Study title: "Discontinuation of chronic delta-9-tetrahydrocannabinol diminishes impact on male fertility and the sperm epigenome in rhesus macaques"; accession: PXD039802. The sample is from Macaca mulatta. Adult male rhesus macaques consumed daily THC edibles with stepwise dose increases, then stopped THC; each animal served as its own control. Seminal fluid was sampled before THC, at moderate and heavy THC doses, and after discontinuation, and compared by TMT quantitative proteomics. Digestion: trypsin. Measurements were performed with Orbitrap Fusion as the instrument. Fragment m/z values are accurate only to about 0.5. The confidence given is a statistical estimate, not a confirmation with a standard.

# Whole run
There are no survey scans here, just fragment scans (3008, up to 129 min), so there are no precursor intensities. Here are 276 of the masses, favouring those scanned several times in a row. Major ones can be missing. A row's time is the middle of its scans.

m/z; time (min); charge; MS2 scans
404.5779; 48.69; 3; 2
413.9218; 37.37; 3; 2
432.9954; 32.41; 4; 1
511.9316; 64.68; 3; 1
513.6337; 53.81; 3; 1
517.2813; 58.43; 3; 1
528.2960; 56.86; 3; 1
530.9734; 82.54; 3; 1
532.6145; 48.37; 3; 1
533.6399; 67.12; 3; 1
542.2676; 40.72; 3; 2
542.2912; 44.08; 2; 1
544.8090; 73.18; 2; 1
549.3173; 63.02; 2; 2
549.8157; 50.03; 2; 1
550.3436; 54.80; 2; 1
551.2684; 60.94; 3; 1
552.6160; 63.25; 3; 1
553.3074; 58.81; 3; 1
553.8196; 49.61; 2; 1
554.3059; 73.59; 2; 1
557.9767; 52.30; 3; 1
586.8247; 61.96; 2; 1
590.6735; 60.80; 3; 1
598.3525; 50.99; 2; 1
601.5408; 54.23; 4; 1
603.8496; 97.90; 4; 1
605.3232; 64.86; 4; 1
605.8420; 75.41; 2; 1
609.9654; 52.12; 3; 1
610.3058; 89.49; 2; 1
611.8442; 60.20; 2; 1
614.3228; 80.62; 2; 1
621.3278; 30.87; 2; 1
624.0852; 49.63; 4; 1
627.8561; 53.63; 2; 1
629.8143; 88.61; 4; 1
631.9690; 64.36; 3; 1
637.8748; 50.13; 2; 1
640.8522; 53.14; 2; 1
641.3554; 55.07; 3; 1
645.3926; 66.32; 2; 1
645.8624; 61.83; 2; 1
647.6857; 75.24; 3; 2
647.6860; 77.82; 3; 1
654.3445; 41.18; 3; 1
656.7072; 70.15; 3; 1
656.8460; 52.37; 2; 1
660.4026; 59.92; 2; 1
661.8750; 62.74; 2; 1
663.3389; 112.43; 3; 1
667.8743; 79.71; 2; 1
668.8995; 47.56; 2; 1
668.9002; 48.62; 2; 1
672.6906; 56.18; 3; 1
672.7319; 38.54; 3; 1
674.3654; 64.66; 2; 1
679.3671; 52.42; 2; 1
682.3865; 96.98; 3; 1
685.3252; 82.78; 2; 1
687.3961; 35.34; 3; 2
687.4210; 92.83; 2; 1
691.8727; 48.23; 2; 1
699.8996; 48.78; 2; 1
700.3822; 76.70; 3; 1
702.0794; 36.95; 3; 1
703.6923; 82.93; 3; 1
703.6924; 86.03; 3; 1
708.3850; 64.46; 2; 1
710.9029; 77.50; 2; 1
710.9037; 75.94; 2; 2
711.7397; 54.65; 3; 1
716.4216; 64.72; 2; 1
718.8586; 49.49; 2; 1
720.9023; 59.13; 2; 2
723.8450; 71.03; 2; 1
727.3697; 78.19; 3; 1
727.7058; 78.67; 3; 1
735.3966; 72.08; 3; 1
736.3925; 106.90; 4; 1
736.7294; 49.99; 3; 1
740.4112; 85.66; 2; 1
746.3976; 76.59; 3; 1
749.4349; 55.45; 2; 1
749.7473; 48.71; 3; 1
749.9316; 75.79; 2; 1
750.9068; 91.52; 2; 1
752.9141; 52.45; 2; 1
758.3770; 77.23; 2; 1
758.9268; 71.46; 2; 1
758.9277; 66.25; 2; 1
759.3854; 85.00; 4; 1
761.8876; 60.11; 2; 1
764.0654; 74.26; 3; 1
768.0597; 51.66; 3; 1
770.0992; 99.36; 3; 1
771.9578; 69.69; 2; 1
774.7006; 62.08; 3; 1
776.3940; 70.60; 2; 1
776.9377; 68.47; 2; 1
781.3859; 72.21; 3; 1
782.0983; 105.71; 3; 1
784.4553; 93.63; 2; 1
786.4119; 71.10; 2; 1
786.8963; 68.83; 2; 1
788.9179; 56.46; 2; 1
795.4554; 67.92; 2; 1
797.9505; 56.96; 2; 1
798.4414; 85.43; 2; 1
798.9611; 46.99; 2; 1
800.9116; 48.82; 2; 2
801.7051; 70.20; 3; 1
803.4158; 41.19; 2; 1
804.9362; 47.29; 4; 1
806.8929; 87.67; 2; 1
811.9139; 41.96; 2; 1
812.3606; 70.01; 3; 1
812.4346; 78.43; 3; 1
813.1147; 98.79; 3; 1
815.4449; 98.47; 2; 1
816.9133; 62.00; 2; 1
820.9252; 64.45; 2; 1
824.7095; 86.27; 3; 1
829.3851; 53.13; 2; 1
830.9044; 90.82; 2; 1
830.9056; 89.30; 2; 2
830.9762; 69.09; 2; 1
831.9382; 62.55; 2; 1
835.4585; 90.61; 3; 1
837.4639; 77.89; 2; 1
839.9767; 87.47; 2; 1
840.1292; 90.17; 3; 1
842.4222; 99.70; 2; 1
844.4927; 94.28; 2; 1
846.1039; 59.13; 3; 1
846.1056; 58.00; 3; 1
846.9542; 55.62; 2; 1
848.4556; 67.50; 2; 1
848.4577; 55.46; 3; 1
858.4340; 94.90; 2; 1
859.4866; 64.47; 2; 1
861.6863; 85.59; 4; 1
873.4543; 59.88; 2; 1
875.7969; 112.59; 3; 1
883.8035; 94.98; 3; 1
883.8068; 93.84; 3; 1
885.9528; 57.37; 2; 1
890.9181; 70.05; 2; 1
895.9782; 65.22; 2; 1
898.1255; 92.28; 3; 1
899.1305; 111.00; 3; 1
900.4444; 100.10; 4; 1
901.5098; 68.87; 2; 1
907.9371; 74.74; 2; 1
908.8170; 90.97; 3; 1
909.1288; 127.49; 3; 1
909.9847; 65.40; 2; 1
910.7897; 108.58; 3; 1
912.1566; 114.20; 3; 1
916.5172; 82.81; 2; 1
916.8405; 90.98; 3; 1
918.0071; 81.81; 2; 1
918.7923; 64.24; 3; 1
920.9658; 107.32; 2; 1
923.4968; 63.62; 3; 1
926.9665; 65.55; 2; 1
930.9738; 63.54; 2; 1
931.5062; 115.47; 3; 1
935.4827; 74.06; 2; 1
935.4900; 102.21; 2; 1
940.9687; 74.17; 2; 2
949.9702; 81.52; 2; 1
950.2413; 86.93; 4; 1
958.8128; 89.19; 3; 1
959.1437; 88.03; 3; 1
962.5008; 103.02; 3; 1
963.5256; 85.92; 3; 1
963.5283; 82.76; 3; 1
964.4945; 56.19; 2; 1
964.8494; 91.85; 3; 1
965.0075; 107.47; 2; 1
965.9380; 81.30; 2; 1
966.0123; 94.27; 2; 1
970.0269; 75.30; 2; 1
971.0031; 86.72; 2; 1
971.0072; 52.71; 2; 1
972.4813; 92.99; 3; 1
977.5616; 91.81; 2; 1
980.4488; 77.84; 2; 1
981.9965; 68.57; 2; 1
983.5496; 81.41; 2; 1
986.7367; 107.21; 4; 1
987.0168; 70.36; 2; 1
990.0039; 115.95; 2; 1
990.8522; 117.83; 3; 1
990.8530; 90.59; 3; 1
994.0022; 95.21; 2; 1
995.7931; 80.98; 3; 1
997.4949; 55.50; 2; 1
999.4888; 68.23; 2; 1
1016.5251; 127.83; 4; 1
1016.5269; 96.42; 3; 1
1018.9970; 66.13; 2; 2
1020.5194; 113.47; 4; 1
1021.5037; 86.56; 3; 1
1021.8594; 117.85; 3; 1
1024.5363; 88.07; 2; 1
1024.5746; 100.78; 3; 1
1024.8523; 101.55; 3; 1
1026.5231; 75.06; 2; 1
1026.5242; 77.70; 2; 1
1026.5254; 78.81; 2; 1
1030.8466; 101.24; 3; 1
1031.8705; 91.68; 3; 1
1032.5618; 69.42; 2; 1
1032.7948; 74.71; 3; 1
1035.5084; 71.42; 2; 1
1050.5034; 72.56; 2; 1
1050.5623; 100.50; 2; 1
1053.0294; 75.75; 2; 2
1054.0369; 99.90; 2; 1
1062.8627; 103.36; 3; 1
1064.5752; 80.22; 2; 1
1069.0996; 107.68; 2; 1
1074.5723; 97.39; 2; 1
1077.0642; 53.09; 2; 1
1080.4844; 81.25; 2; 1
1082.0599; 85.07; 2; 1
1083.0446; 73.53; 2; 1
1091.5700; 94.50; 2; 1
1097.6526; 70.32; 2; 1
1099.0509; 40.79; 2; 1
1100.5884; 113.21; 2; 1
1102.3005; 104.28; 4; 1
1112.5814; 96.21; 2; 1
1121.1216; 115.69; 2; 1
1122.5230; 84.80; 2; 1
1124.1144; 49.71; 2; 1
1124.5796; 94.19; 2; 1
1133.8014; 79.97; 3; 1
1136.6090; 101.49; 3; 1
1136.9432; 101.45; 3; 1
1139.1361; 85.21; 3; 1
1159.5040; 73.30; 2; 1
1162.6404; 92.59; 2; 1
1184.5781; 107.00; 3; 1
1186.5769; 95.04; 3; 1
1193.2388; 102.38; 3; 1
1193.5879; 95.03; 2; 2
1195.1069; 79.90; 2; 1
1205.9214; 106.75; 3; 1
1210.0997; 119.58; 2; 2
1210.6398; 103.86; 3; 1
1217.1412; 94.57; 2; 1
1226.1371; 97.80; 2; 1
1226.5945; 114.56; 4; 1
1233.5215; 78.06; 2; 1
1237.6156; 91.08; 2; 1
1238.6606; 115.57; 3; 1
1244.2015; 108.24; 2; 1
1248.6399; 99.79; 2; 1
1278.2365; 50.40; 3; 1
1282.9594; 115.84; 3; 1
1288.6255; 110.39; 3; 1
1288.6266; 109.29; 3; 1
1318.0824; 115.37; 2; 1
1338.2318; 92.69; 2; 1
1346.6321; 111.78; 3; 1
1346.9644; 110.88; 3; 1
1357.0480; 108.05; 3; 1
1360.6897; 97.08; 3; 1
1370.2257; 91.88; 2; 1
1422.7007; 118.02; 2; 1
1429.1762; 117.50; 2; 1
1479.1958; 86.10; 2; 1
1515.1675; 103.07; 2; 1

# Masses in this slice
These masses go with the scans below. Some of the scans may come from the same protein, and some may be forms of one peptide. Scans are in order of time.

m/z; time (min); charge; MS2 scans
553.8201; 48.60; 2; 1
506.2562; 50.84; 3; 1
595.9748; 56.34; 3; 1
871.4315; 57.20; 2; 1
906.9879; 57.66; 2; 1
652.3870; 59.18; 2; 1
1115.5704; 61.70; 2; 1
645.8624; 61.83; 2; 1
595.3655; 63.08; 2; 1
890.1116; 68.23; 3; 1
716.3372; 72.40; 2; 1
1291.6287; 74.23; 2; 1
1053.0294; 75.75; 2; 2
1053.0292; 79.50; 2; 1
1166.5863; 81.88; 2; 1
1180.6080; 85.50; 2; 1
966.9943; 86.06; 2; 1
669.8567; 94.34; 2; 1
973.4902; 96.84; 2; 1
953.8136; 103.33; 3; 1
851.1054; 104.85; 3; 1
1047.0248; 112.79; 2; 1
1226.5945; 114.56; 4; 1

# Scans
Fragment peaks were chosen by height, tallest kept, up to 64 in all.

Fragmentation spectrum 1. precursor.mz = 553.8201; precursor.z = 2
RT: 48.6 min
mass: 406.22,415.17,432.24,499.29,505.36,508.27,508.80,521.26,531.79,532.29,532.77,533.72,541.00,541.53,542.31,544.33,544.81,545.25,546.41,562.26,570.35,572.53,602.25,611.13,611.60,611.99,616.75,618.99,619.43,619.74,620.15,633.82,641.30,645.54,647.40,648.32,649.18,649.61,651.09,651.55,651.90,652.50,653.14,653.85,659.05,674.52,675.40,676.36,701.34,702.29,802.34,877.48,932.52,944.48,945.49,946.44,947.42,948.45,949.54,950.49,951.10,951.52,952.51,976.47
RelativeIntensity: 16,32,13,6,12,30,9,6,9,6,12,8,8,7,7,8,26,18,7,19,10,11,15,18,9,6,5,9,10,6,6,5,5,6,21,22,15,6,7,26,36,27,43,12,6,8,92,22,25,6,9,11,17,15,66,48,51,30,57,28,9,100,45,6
Ions assigned:
mz,ion
432.24,y3 +PC[Carbamidomethyl]R
545.25,y4 +L
602.25,y5 +G
701.34,y6 +V
406.22,b1 +[TMTpro]-T
505.36,b2 +V
562.26,b3 +G
675.40,b4 +L
932.52,b6 +PC[Carbamidomethyl]
415.17,y3-NH3
544.33,b3-H2O
647.40,a4
544.81,precursor-H2O(2+)
546.41,y4 isotope
676.36,b4 isotope
702.29,y6 isotope
Proposed peptide: [TMTpro]-TVGLPC[Carbamidomethyl]R - almost certain

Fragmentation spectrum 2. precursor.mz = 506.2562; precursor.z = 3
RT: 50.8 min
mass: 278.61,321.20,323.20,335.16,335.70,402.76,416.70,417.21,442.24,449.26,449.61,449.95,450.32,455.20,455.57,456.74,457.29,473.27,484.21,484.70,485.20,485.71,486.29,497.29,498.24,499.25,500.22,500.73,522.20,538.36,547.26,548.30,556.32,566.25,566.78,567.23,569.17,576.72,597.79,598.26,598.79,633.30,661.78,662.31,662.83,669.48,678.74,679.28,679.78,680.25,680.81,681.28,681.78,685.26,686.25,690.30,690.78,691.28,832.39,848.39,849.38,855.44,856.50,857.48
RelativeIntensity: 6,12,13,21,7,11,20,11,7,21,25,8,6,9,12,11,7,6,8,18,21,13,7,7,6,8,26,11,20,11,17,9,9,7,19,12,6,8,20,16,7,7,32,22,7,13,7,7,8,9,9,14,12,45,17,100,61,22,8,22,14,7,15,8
Ions assigned:
mz,ion
522.20,y4
685.26,y5 +Y
848.39,y6 +Y
442.24,b1 +[TMTpro]-H
499.25,b2 +G
556.32,b3 +G
669.48,b4 +L
832.39,b5 +Y
416.70,b5(2+)
538.36,y9(2+) or b3-H2O
686.25,y5 isotope
849.38,y6 isotope
Proposed peptide: [TMTpro]-HGGLYYESMR - almost certain

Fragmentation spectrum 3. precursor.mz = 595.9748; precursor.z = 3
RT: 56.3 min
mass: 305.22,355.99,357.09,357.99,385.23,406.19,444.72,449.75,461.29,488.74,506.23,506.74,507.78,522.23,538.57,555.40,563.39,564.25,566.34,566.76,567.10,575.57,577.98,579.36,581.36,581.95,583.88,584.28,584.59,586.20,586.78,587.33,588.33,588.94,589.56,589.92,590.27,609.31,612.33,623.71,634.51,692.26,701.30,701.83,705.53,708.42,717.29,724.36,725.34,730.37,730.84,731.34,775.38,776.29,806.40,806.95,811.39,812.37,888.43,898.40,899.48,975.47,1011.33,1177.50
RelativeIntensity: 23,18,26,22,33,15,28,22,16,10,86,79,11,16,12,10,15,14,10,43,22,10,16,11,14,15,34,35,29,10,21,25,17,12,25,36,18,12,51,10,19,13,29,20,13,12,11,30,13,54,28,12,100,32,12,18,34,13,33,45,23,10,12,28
Ions assigned:
mz,ion
385.23,y3 +PLR
522.23,y4 +H
609.31,y5 +S
305.22,y5(2+)
724.36,y6 +N[Deamidated]
811.39,y7 +S
406.19,y7(2+)
898.40,y8 +S
449.75,y8(2+)
506.23,y9(2+) +L
612.33,b3 +[TMTpro]-SGY
775.38,b4 +Y
888.43,b5 +L
975.47,b6 +S
488.74,b6(2+)
1177.50,b8 +SN[Deamidated]
589.56,b8(2+)
701.30,b10(2+) +SH
806.40,b12(2+) +PL
692.26,b10-H2O(2+)
584.28,a3
590.27,precursor-H2O(3+)
725.34,y6 isotope
776.29,b4 isotope
812.37,y7 isotope
899.48,y8 isotope
Proposed peptide: [TMTpro]-SGYYLSSN[Deamidated]SHPLR - almost certain

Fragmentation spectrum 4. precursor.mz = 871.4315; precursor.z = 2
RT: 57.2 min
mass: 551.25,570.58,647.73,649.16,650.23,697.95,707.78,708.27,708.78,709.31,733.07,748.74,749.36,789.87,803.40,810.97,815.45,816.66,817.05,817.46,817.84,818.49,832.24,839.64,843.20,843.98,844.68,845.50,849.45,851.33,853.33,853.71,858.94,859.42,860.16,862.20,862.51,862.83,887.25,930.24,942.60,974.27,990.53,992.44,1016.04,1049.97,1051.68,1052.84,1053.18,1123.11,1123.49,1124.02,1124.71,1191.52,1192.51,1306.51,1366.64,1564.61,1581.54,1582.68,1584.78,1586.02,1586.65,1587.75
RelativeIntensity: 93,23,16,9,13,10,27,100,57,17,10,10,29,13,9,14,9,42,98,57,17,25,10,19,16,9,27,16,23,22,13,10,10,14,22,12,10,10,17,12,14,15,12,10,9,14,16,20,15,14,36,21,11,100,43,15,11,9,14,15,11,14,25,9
Ions assigned:
mz,ion
649.16,y5
849.45,y7 +VT
1191.52,y11
1306.51,y12 +D
551.25,b2 +[TMTpro]-MD
992.44,b7
1366.64,b10 +TC[Carbamidomethyl]I
862.51,precursor-H2O(2+)
1192.51,y11 isotope
Proposed peptide: [TMTpro]-MDGPSTVTC[Carbamidomethyl]INSR - almost certain

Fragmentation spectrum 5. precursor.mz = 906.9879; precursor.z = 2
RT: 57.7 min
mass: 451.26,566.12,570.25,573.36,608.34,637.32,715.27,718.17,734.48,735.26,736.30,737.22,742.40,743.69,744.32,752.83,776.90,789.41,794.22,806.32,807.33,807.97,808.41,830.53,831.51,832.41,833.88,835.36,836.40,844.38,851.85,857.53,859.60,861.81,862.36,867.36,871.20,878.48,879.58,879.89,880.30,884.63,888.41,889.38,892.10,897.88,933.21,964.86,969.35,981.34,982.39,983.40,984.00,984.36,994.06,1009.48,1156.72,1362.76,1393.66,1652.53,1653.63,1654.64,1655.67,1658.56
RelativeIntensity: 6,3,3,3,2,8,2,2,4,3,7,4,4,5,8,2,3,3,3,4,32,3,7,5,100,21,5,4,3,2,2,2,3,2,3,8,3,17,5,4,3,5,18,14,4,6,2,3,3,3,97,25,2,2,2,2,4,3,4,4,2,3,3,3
Ions assigned:
mz,ion
451.26,y1 +K[TMTpro]
637.32,y3 +SV
734.48,y4 +P
831.51,y5 +P
1393.66,y10
608.34,b3 +[TMTpro]-DTS
867.36,b5 +C[Carbamidomethyl]V
982.39,b6 +D
897.88,precursor-H2O(2+)
832.41,y5 isotope
983.40,b6 isotope
Proposed peptide: [TMTpro]-DTSC[Carbamidomethyl]VDPPSVK[TMTpro] - almost certain

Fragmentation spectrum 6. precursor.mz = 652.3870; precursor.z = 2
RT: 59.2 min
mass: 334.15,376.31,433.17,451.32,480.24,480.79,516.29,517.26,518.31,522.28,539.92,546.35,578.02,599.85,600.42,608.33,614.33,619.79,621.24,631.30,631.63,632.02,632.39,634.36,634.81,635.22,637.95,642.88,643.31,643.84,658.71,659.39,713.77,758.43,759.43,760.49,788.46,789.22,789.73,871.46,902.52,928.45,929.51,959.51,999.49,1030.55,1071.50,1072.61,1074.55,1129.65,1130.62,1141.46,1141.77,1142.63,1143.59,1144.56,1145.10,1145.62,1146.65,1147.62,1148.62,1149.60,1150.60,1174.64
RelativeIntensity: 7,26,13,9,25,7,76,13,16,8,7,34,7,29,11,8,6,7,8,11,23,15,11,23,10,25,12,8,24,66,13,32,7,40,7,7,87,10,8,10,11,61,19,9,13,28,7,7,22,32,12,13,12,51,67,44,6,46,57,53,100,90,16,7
Ions assigned:
mz,ion
516.29,y5
758.43,y7 +LE
871.46,y8 +I
928.45,y9 +G
376.31,b1 +[TMTpro]-A
433.17,b2 +G
546.35,b3 +I
659.39,b4 +L
788.46,b5 +E
902.52,b6 +N
959.51,b7 +G
1030.55,b8 +A
1129.65,b9 +V
518.31,a3
760.49,a5
643.84,precursor-H2O(2+)
517.26,y5 isotope
759.43,y7 isotope
929.51,y9 isotope
1130.62,b9 isotope
Proposed peptide: [TMTpro]-AGILENGAVR - almost certain

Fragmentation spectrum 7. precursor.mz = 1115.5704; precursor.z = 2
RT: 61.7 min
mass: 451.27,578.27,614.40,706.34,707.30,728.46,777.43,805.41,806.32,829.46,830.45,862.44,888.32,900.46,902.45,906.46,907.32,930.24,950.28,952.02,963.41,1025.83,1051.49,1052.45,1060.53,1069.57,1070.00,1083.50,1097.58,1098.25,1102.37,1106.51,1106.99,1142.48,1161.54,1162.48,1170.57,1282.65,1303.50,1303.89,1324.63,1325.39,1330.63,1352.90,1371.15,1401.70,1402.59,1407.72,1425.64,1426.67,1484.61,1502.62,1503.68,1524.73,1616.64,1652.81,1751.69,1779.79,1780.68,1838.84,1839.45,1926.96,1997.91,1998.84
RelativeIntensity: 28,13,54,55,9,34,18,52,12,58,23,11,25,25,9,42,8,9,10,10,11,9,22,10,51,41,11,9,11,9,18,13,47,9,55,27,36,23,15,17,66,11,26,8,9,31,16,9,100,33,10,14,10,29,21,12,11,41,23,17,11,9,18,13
Ions assigned:
mz,ion
451.27,y1 +K[TMTpro]
614.40,y2 +Y
728.46,y3 +N
829.46,y4 +T
900.46,y5 +A
1060.53,y6 +C[Carbamidomethyl]
1161.54,y7 +T
1324.63,y8 +Y
1425.64,y9 +T
1524.73,y10 +V
1652.81,y11 +Q
1838.84,y13 +GE
578.27,b3 +[TMTpro]-SGE
706.34,b4 +Q
805.41,b5 +V
906.46,b6 +T
1069.57,b7 +Y
1170.57,b8 +T
1330.63,b9 +C[Carbamidomethyl]
1401.70,b10 +A
1502.62,b11 +T
1616.64,b12 +N
1779.79,b13 +Y
1407.72,y9-H2O
1051.49,b7-H2O
1484.61,b11-H2O
777.43,a5
1106.99,precursor-H2O(2+)
707.30,b4 isotope
806.32,b5 isotope
830.45,y4 isotope
907.32,b6 isotope
1162.48,y7 isotope
1402.59,b10 isotope
1426.67,y9 isotope
1503.68,b11 isotope
1780.68,b13 isotope
Proposed peptide: [TMTpro]-SGEQVTYTC[Carbamidomethyl]ATNYK[TMTpro] - almost certain

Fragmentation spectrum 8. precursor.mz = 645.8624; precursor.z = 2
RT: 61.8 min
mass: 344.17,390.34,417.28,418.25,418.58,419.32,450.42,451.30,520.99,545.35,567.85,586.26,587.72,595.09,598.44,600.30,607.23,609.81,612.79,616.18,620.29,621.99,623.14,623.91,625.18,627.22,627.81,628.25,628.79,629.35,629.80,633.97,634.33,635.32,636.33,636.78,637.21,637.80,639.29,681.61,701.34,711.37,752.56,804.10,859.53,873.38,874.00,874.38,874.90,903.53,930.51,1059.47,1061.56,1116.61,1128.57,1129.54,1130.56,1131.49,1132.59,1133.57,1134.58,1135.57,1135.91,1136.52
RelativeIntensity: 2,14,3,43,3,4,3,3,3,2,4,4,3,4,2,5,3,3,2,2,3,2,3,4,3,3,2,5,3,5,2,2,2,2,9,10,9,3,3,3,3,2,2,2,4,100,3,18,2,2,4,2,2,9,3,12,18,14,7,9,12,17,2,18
Ions assigned:
mz,ion
545.35,y5
873.38,y8 +PAC[Carbamidomethyl]
418.25,b1 +[TMTpro]-I
586.26,b3 +PA
859.53,b5 +C[Carbamidomethyl]L
930.51,b6 +A
1116.61,b8 +GE
390.34,a1
636.78,precursor-H2O(2+)
Proposed peptide: [TMTpro]-IPAC[Carbamidomethyl]LAGER - highly likely; alternatively [TMTpro]-LPAALC[Carbamidomethyl]DAR - less likely

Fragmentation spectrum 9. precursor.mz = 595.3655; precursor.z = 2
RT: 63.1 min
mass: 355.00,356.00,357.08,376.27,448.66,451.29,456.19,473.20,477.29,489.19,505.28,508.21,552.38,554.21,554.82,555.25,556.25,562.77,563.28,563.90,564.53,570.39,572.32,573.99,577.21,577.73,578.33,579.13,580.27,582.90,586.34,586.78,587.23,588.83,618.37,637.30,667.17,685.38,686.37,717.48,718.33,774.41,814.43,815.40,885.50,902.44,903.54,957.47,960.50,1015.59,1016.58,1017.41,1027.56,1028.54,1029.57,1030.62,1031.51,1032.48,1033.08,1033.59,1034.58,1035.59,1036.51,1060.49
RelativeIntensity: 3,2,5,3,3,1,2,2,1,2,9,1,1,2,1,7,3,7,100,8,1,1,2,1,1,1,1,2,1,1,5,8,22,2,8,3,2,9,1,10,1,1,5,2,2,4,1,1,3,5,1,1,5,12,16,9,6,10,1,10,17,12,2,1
Ions assigned:
mz,ion
572.32,y5
685.38,y6 +L
814.43,y7 +E
376.27,b1 +[TMTpro]-A
505.28,b2 +E
618.37,b3 +L
717.48,b4 +V
902.44,b6 +GQ
1015.59,b7 +L
555.25,y5-NH3
885.50,b6-NH3
586.34,precursor-H2O(2+)
556.25,y5-NH3 isotope
686.37,y6 isotope
718.33,b4 isotope
815.40,y7 isotope
903.54,b6 isotope
1016.58,b7 isotope
Proposed peptide: [TMTpro]-AELVGQLR - almost certain

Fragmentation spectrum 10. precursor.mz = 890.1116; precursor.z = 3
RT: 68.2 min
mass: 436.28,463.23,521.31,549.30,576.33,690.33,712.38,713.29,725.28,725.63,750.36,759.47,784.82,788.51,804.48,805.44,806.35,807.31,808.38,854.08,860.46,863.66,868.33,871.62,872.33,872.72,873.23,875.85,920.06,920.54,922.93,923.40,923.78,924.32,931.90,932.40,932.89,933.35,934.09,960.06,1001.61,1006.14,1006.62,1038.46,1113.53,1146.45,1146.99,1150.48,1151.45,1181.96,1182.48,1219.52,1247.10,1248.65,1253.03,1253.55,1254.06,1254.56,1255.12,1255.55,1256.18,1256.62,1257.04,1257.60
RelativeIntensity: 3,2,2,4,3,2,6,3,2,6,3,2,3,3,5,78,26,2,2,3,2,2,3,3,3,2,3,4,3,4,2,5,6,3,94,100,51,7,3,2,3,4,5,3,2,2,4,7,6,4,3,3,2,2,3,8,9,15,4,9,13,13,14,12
Ions assigned:
mz,ion
750.36,y6
1150.48,y10
932.40,y16(2+)
463.23,b2 +[TMTpro]-AS
576.33,b3 +L
690.33,b4 +N
805.44,b5 +D
806.35,b5 isotope
1151.45,y10 isotope
Proposed peptide: [TMTpro]-ASLNDPLC[Carbamidomethyl]SVRPSSETC[Carbamidomethyl]NSIR with an M+1 precursor - almost certain

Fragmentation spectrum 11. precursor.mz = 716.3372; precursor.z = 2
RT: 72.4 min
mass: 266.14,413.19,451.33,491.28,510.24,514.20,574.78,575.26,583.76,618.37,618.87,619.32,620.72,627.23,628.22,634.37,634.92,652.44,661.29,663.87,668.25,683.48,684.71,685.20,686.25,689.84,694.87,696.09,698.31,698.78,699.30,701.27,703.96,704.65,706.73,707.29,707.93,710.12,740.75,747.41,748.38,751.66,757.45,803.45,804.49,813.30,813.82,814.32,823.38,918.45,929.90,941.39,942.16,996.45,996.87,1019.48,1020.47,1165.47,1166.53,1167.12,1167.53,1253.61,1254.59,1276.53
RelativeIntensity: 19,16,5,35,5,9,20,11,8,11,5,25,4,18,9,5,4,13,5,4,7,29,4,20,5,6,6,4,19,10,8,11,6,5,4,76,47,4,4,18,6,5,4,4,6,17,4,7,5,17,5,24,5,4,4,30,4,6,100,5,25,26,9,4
Ions assigned:
mz,ion
266.14,y2 +SC[Carbamidomethyl]
413.19,y3 +F
514.20,y4 +T
628.22,y5 +N
685.20,y6 +G
813.30,y7 +Q
941.39,y8 +Q
491.28,b1 +[TMTpro]-W
619.32,b2 +Q
747.41,b3 +Q
804.49,b4 +G
918.45,b5 +N
1019.48,b6 +T
1166.53,b7 +F
1253.61,b8 +S
668.25,y6-NH3
707.29,precursor-H2O(2+)
686.25,y6 isotope
748.38,b3 isotope
1020.47,b6 isotope
1254.59,b8 isotope
Proposed peptide: [TMTpro]-WQQGNTFSC[Carbamidomethyl] - almost certain

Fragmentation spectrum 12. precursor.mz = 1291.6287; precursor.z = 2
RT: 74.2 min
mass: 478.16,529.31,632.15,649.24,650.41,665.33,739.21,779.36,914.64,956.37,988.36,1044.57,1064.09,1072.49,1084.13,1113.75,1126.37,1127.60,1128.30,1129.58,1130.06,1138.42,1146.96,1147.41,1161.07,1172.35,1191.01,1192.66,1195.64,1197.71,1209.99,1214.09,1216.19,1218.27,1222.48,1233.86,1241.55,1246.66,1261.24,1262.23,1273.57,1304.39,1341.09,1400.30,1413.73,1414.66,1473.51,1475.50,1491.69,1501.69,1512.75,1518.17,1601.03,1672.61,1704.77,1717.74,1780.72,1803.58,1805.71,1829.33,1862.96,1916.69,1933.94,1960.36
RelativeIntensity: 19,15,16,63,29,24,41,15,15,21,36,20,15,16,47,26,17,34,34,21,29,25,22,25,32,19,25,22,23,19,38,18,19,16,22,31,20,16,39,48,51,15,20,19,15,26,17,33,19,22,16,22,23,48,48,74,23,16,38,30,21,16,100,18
Ions assigned:
mz,ion
779.36,y7
1413.73,y13
1704.77,y15 +YQ
1805.71,y16 +T
1862.96,y17 +G
1933.94,y18 +A
649.24,b3 +[TMTpro]-TQD
1501.69,b11
1803.58,b14 +TNS
632.15,y6 or b3-NH3
650.41,b3 isotope
Proposed peptide: [TMTpro]-TQDAGTYQC[Carbamidomethyl]TATNSFGTIVSR - highly likely

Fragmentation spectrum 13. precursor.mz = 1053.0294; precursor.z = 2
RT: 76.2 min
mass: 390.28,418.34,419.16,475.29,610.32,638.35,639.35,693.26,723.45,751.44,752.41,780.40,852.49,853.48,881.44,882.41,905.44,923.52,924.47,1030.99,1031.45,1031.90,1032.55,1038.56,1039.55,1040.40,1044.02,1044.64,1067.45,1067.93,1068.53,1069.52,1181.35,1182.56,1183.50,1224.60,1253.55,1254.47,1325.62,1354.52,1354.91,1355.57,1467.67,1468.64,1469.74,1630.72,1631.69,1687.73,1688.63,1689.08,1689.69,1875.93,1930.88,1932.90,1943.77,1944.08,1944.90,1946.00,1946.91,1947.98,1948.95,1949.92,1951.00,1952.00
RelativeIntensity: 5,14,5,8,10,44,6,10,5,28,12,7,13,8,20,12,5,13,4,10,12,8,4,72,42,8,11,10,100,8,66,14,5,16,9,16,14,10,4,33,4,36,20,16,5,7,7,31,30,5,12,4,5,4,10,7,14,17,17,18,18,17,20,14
Ions assigned:
mz,ion
693.26,y6
780.40,y7 +S
881.44,y8 +T
1067.45,y10 +GE
1182.56,y11 +D
1253.55,y12 +A
1354.52,y13 +T
1467.67,y14 +I
1630.72,y15 +Y
1687.73,y16 +G
418.34,b1 +[TMTpro]-L
475.29,b2 +G
638.35,b3 +Y
751.44,b4 +I
852.49,b5 +T
923.52,b6 +A
1038.56,b7 +D
1224.60,b9 +GE
1325.62,b10 +T
1469.74,b12 +SG
1930.88,b16
905.44,b6-H2O
390.28,a1
610.32,a3
723.45,a4
1044.02,precursor-H2O(2+)
639.35,b3 isotope
752.41,b4 isotope
853.48,b5 isotope
882.41,y8 isotope
924.47,b6 isotope
1039.55,b7 isotope
1183.50,y11 isotope
1254.47,y12 isotope
1468.64,y14 isotope
1631.69,y15 isotope
1688.63,y16 isotope
Proposed peptide: [TMTpro]-LGYITADGETSGSITC[Carbamidomethyl]R - almost certain

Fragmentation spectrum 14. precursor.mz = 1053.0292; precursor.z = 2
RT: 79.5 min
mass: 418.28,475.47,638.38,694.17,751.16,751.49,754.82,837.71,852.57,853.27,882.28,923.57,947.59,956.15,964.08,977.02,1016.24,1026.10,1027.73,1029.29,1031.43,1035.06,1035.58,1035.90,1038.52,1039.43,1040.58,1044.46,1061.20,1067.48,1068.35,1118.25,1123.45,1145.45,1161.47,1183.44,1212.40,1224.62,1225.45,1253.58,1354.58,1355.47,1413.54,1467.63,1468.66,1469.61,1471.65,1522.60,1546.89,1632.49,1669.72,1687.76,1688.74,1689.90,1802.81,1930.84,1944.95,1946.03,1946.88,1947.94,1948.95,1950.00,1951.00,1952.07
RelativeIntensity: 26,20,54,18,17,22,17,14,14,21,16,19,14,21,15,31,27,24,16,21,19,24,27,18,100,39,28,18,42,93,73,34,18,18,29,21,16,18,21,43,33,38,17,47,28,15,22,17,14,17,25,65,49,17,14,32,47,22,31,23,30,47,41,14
The same precursor as scan 13, but 3 min later. The peaks in common include scan 13's b7, b9, b16, y10, y12, y13, y14 and y16.
Ions assigned:
mz,ion
1067.48,y10
1253.58,y12 +AD
1354.58,y13 +T
1467.63,y14 +I
1687.76,y16 +GY
418.28,b1 +[TMTpro]-L
475.47,b2 +G
638.38,b3 +Y
751.49,b4 +I
852.57,b5 +T
923.57,b6 +A
1038.52,b7 +D
1224.62,b9 +GE
1930.84,b16
1669.72,y16-H2O or b14
1039.43,b7 isotope
1068.35,y10 isotope
1468.66,y14 isotope
1688.74,y16 isotope
Proposed peptide: [TMTpro]-LGYITADGETSGSITC[Carbamidomethyl]R - almost certain

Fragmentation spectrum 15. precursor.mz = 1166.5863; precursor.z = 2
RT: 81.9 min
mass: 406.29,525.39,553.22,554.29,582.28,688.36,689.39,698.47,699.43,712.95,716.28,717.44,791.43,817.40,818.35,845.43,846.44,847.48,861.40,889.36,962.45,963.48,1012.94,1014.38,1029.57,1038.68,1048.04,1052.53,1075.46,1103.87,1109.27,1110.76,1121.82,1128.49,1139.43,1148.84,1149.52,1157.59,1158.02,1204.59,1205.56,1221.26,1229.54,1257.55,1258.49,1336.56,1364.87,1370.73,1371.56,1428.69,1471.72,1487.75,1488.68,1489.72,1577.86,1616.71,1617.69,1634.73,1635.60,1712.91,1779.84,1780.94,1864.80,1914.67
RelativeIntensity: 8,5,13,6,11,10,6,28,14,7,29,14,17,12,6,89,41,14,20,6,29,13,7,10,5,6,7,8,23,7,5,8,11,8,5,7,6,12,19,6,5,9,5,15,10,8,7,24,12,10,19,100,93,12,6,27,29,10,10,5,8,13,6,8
Ions assigned:
mz,ion
861.40,y4
962.45,y5 +T
1075.46,y6 +I
1204.59,y7 +E
1487.75,y10 +PGE
1616.71,y11 +E
1779.84,y12 +Y
406.29,b1 +[TMTpro]-T
553.22,b2 +F
716.28,b3 +Y
845.43,b4 +E
1128.49,b7 +PGE
1257.55,b8 +E
1370.73,b9 +I
1471.72,b10 +T
1634.73,b11 +Y
1864.80,b13-NH3
525.39,a2
688.36,a3
817.40,a4
1229.54,a8
698.47,y3 or b3-H2O
1157.59,precursor-H2O(2+)
554.29,b2 isotope
717.44,b3 isotope
846.44,b4 isotope
963.48,y5 isotope
1205.56,y7 isotope
1258.49,b8 isotope
1371.56,b9 isotope
1488.68,y10 isotope
1617.69,y11 isotope
1635.60,b11 isotope
Proposed peptide: [TMTpro]-TFYEPGEEITYSC[Carbamidomethyl]K[TMTpro] - almost certain

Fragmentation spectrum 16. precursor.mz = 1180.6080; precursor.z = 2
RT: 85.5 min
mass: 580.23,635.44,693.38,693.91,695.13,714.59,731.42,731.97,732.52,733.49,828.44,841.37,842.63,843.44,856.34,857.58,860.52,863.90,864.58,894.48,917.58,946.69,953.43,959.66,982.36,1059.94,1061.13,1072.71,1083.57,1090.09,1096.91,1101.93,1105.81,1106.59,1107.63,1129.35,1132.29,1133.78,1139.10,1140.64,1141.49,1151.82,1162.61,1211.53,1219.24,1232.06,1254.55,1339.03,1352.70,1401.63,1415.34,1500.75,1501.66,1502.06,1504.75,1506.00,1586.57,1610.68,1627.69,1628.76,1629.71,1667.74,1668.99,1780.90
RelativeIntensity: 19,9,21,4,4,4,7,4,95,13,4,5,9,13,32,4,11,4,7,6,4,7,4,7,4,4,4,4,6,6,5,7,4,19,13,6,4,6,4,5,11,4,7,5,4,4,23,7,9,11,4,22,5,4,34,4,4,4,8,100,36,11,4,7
Ions assigned:
mz,ion
635.44,y3 +PSK[TMTpro]
732.52,y4 +P
860.52,y5 +Q
959.66,y6 +V
1106.59,y7 +F
1504.75,y11
1667.74,y12 +Y
1780.90,y13 +I
580.23,b2 +[TMTpro]-C[Carbamidomethyl]D
693.38,b3 +I
856.34,b4 +Y
953.43,b5 +P
1254.55,b8 +GED
1401.63,b9 +F
1500.75,b10 +V
1628.76,b11 +Q
843.44,y5-NH3
1610.68,b11-H2O
828.44,a4
733.49,y4 isotope
1107.63,y7 isotope
1501.66,b10 isotope
1629.71,b11 isotope
Proposed peptide: [TMTpro]-C[Carbamidomethyl]DIYPGEDFVQPPSK[TMTpro] - almost certain

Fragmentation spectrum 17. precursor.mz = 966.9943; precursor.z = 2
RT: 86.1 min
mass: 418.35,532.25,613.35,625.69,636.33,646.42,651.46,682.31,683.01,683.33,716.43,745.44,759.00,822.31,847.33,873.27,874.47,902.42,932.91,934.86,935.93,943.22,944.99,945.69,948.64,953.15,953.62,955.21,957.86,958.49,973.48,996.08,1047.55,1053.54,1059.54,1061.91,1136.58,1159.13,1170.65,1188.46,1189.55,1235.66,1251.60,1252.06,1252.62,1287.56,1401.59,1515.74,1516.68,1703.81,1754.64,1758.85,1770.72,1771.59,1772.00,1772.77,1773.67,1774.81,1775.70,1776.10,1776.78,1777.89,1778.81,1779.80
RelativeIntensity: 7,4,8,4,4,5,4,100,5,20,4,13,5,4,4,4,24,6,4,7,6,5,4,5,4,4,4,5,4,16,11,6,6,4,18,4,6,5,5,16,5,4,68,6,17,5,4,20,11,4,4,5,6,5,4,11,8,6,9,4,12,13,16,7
Ions assigned:
mz,ion
682.31,y5
1059.54,y8 +VYD
1188.46,y9 +E
1287.56,y10 +V
1401.59,y11 +N
1515.74,y12 +N
418.35,b1 +[TMTpro]-I
532.25,b2 +N
646.42,b3 +N
745.44,b4 +V
874.47,b5 +E
973.48,b6 +V
1136.58,b7 +Y
1251.60,b8 +D
1758.85,b12
1170.65,y9-H2O
1189.55,y9 isotope
1516.68,y12 isotope
Proposed peptide: [TMTpro]-INNVEVYDGTWYR - almost certain

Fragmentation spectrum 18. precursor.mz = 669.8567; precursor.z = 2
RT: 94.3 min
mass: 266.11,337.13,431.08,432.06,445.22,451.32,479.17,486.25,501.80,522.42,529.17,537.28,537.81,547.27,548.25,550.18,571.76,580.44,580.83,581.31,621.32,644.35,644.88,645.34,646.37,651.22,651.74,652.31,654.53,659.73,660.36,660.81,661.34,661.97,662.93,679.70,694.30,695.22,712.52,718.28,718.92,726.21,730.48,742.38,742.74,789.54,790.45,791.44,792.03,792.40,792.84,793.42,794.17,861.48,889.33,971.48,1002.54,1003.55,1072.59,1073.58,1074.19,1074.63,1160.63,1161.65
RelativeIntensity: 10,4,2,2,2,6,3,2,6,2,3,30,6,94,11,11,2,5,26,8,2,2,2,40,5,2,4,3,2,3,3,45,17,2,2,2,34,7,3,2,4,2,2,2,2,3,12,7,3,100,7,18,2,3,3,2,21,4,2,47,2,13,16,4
Ions assigned:
mz,ion
266.11,y2 +SC[Carbamidomethyl]
337.13,y3 +A
547.27,y5 +PL
694.30,y6 +F
645.34,b4
792.40,b5 +F
1002.54,b7 +PL
1073.58,b8 +A
1160.63,b9 +S
529.17,y5-H2O
861.48,a6
660.81,precursor-H2O(2+)
548.25,y5 isotope
646.37,b4 isotope
695.22,y6 isotope
1003.55,b7 isotope
1161.65,b9 isotope
Proposed peptide: [TMTpro]-GPSVFPLASC[Carbamidomethyl] - almost certain

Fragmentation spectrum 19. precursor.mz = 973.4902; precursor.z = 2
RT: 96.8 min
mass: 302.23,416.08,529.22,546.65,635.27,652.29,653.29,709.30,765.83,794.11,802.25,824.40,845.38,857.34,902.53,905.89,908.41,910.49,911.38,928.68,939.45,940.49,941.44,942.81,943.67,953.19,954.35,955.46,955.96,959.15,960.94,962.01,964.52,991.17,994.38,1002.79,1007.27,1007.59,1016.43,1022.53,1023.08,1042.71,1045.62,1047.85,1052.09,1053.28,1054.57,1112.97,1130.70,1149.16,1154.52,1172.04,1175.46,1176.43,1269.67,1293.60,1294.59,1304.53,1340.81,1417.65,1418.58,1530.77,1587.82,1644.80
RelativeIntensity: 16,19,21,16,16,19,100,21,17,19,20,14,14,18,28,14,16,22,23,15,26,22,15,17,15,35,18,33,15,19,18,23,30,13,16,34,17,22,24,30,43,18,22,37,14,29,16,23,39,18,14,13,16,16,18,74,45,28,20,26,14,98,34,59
Ions assigned:
mz,ion
302.23,y3 +PSV
416.08,y5 +GG
529.22,y6 +L
939.45,y10
1293.60,y13 +PPC[Carbamidomethyl]
653.29,b3 +[TMTpro]-STC[Carbamidomethyl]
1007.59,b6 +PPC[Carbamidomethyl]
1175.46,b8 +PA
1304.53,b9 +E
1417.65,b10 +L
1530.77,b11 +L
1587.82,b12 +G
1644.80,b13 +G
824.40,y9-H2O
635.27,b3-H2O
964.52,precursor-H2O(2+)
1294.59,y13 isotope
1418.58,b10 isotope
Proposed peptide: [TMTpro]-STC[Carbamidomethyl]PPC[Carbamidomethyl]PAELLGGPSV - almost certain

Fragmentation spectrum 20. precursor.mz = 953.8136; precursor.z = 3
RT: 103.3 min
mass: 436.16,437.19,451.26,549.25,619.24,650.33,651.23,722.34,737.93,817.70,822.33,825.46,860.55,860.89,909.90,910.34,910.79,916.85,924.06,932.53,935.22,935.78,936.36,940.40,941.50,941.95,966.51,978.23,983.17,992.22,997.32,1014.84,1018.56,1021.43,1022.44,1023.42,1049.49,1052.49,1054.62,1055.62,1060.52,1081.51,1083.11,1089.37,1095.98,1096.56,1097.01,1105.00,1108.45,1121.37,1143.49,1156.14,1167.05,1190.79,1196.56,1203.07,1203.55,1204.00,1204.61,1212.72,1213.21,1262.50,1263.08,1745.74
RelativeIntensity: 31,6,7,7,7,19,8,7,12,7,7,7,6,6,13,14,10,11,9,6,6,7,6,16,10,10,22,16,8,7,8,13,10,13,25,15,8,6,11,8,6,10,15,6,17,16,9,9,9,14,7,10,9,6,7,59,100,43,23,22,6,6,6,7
Ions assigned:
mz,ion
436.16,y3 +TC[Carbamidomethyl]R
549.25,y4 +I
650.33,y5 +T
1022.44,y9
1121.37,y10 +V
1021.43,b6
1108.45,b7 +S
1105.00,b19(2+)
1263.08,b22(2+) +TIT
860.55,b14-H2O(2+)
909.90,b15-H2O(2+)
1095.98,b19-H2O(2+)
1203.55,b21-H2O(2+)
437.19,y3 isotope
651.23,y5 isotope
1023.42,y9 isotope
Proposed peptide: [TMTpro]-DIQMTQSPSSLSASVGDTVTITC[Carbamidomethyl]R with an M+1 precursor - highly likely

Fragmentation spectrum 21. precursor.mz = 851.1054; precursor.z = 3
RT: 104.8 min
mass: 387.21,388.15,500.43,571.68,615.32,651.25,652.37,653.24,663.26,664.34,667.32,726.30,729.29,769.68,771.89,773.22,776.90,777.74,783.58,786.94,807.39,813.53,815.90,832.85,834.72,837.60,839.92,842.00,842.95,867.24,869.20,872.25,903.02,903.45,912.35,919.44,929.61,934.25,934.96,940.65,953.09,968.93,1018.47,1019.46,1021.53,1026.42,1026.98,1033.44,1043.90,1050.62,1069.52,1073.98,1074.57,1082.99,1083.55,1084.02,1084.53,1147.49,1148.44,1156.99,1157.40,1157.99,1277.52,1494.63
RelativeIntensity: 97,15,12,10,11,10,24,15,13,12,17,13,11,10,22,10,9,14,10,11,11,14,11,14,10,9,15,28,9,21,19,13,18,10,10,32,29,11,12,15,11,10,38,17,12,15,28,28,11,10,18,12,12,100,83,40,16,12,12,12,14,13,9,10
Ions assigned:
mz,ion
387.21,y3 +PDR
615.32,y5 +DI
729.29,y6 +N
1277.52,y11
919.44,b6
1018.47,b7 +V
1494.63,b11
968.93,b15(2+)
1026.42,b16(2+) +D
1082.99,b17(2+) +I
903.02,b14-H2O(2+)
912.35,y8-NH3 or b14(2+)
1073.98,y19(2+) or b17-H2O(2+)
388.15,y3 isotope
1019.46,b7 isotope
Proposed peptide: [TMTpro]-TDLDGLVQQGYQSLNDIPDR - almost certain

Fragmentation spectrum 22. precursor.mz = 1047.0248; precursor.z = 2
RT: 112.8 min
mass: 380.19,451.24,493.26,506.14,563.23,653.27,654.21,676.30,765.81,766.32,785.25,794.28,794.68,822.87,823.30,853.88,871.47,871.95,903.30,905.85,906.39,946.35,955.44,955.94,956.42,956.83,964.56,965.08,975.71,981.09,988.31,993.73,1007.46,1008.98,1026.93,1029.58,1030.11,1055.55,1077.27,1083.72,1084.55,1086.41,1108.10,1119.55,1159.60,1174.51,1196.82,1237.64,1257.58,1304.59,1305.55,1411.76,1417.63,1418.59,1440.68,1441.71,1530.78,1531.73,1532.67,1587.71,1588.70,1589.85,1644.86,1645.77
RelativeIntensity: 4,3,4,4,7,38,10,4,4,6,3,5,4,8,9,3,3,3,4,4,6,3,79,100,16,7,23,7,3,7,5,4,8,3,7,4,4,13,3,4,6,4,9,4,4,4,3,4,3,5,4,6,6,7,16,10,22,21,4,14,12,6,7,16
Compared with scan 19, this peptide measures about 147.07 Da heavier. Recurring here: scan 19's b3, b6, b9, b10, b11, b12 and b13. Moved by the same mass: scan 19's y5 to 563.23 (y6 here), y6 to 676.30 (y7 here), y13 to 1440.68 (y14 here).
Ions assigned:
mz,ion
506.14,y5
563.23,y6 +G
676.30,y7 +L
1440.68,y14
493.26,b2 +[TMTpro]-ST
653.27,b3 +C[Carbamidomethyl]
1007.46,b6 +PPC[Carbamidomethyl]
1304.59,b9 +PAE
1417.63,b10 +L
1530.78,b11 +L
1587.71,b12 +G
1644.86,b13 +G
654.21,b3 isotope
1305.55,b9 isotope
1418.59,b10 isotope
1441.71,y14 isotope
1531.73,b11 isotope
1588.70,b12 isotope
Proposed peptide: [TMTpro]-STC[Carbamidomethyl]PPC[Carbamidomethyl]PAELLGGPSVF - almost certain

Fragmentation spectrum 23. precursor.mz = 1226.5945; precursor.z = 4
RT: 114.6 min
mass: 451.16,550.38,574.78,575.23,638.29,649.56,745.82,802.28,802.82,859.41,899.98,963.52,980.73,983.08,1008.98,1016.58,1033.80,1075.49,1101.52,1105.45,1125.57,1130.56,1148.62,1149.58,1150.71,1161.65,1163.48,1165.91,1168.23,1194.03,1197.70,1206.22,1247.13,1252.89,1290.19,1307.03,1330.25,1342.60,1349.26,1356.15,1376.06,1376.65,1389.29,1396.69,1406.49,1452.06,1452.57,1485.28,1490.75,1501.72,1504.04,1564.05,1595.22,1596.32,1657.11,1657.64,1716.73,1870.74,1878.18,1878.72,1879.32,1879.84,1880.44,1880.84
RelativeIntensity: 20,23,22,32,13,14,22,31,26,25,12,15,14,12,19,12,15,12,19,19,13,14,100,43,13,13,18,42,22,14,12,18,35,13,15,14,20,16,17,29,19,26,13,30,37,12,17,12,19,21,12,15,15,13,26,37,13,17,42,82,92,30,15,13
Ions assigned:
mz,ion
451.16,y1 +K[TMTpro]
550.38,y2 +V
649.56,y3 +V
1148.62,y7
575.23,y7(2+)
1376.65,y9 +DI
1490.75,y10 +N
1163.48,y17(2+)
963.52,y21(3+)
1501.72,y22(2+) +I
1389.29,y32(3+)
638.29,b3 +[TMTpro]-AVY
802.28,b11(2+)
1716.73,b12 +L
1564.05,b24(2+)
1657.11,b25(2+) +W
1878.72,b29(2+)
1130.56,y7-H2O
745.82,y10(2+) or b10(2+)
1149.58,y7 isotope
Proposed peptide: [TMTpro]-AVYTC[Carbamidomethyl]NEGYQLLGEINYREC[Carbamidomethyl]DTDGWTNDIPIC[Carbamidomethyl]EVVK[TMTpro] - highly likely

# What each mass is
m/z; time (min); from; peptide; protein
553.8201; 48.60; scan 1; [TMTpro]-TVGLPC[Carbamidomethyl]R; Ig-like domain-containing protein (F7HL06)
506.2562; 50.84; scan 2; [TMTpro]-HGGLYYESMR; CFH
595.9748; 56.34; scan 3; [TMTpro]-SGYYLSSN[Deamidated]SHPLR; CFH
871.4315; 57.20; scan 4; [TMTpro]-MDGPSTVTC[Carbamidomethyl]INSR; CFH
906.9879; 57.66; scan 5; [TMTpro]-DTSC[Carbamidomethyl]VDPPSVK[TMTpro]; CFH
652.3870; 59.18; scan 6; [TMTpro]-AGILENGAVR; APOH
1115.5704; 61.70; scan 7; [TMTpro]-SGEQVTYTC[Carbamidomethyl]ATNYK[TMTpro]; CFH
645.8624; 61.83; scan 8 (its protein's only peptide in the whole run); [TMTpro]-IPAC[Carbamidomethyl]LAGER; Neutrophil defensin 2 (P82317) (rests on one peptide)
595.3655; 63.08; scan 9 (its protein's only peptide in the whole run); [TMTpro]-AELVGQLR; LHPP (rests on one peptide)
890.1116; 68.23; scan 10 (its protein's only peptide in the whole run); [TMTpro]-ASLNDPLC[Carbamidomethyl]SVRPSSETC[Carbamidomethyl]NSIR with an M+1 precursor; Prominin-like protein 1 (G7MSM0) (rests on one peptide)
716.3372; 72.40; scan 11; [TMTpro]-WQQGNTFSC[Carbamidomethyl]; Ig-like domain-containing protein (F7HL06)
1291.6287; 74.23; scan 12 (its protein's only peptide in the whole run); [TMTpro]-TQDAGTYQC[Carbamidomethyl]TATNSFGTIVSR; CNTN4 (rests on one peptide)
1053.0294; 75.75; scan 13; [TMTpro]-LGYITADGETSGSITC[Carbamidomethyl]R; CFH
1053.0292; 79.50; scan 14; [TMTpro]-LGYITADGETSGSITC[Carbamidomethyl]R; CFH
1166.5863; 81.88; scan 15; [TMTpro]-TFYEPGEEITYSC[Carbamidomethyl]K[TMTpro]; APOH
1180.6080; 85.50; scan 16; [TMTpro]-C[Carbamidomethyl]DIYPGEDFVQPPSK[TMTpro]; KNG1
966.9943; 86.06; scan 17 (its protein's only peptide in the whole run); [TMTpro]-INNVEVYDGTWYR; PTK7 (rests on one peptide)
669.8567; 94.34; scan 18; [TMTpro]-GPSVFPLASC[Carbamidomethyl]; Ig-like domain-containing protein (F7HL06)
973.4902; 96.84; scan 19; [TMTpro]-STC[Carbamidomethyl]PPC[Carbamidomethyl]PAELLGGPSV; Ig-like domain-containing protein (F7HL06)
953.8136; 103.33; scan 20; [TMTpro]-DIQMTQSPSSLSASVGDTVTITC[Carbamidomethyl]R with an M+1 precursor; a variant or close relative of IGKV1-25
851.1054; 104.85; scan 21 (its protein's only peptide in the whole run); [TMTpro]-TDLDGLVQQGYQSLNDIPDR; Prominin-like protein 1 (G7MSM0) (rests on one peptide)
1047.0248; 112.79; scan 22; [TMTpro]-STC[Carbamidomethyl]PPC[Carbamidomethyl]PAELLGGPSVF; Ig-like domain-containing protein (F7HL06)
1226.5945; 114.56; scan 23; [TMTpro]-AVYTC[Carbamidomethyl]NEGYQLLGEINYREC[Carbamidomethyl]DTDGWTNDIPIC[Carbamidomethyl]EVVK[TMTpro]; CFH

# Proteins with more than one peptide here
- Scans 1, 11, 18, 19 and 22: 5 peptides of Ig-like domain-containing protein (F7HL06). These scans cover residues 43-52, 135-158 and 334-342 of its 438 residues.
- Scans 2, 3, 4, 5, 7, 13, 14 and 23: 7 peptides of Complement factor H (CFH, H9H3P6). These scans cover residues 110-145, 332-341, 479-495, 1010-1036, 1045-1055 and 1203-1215 of its 1235 residues.
- Scans 6 and 15: 2 peptides of Beta-2-glycoprotein 1 (APOH, F6UM69). These scans cover residues 66-79 and 114-123 of its 371 residues.
- Scans 10 and 21: 2 peptides of Prominin-like protein 1 (EGK_15594, G7MSM0). These scans cover residues 300-320 and 351-370 of its 860 residues.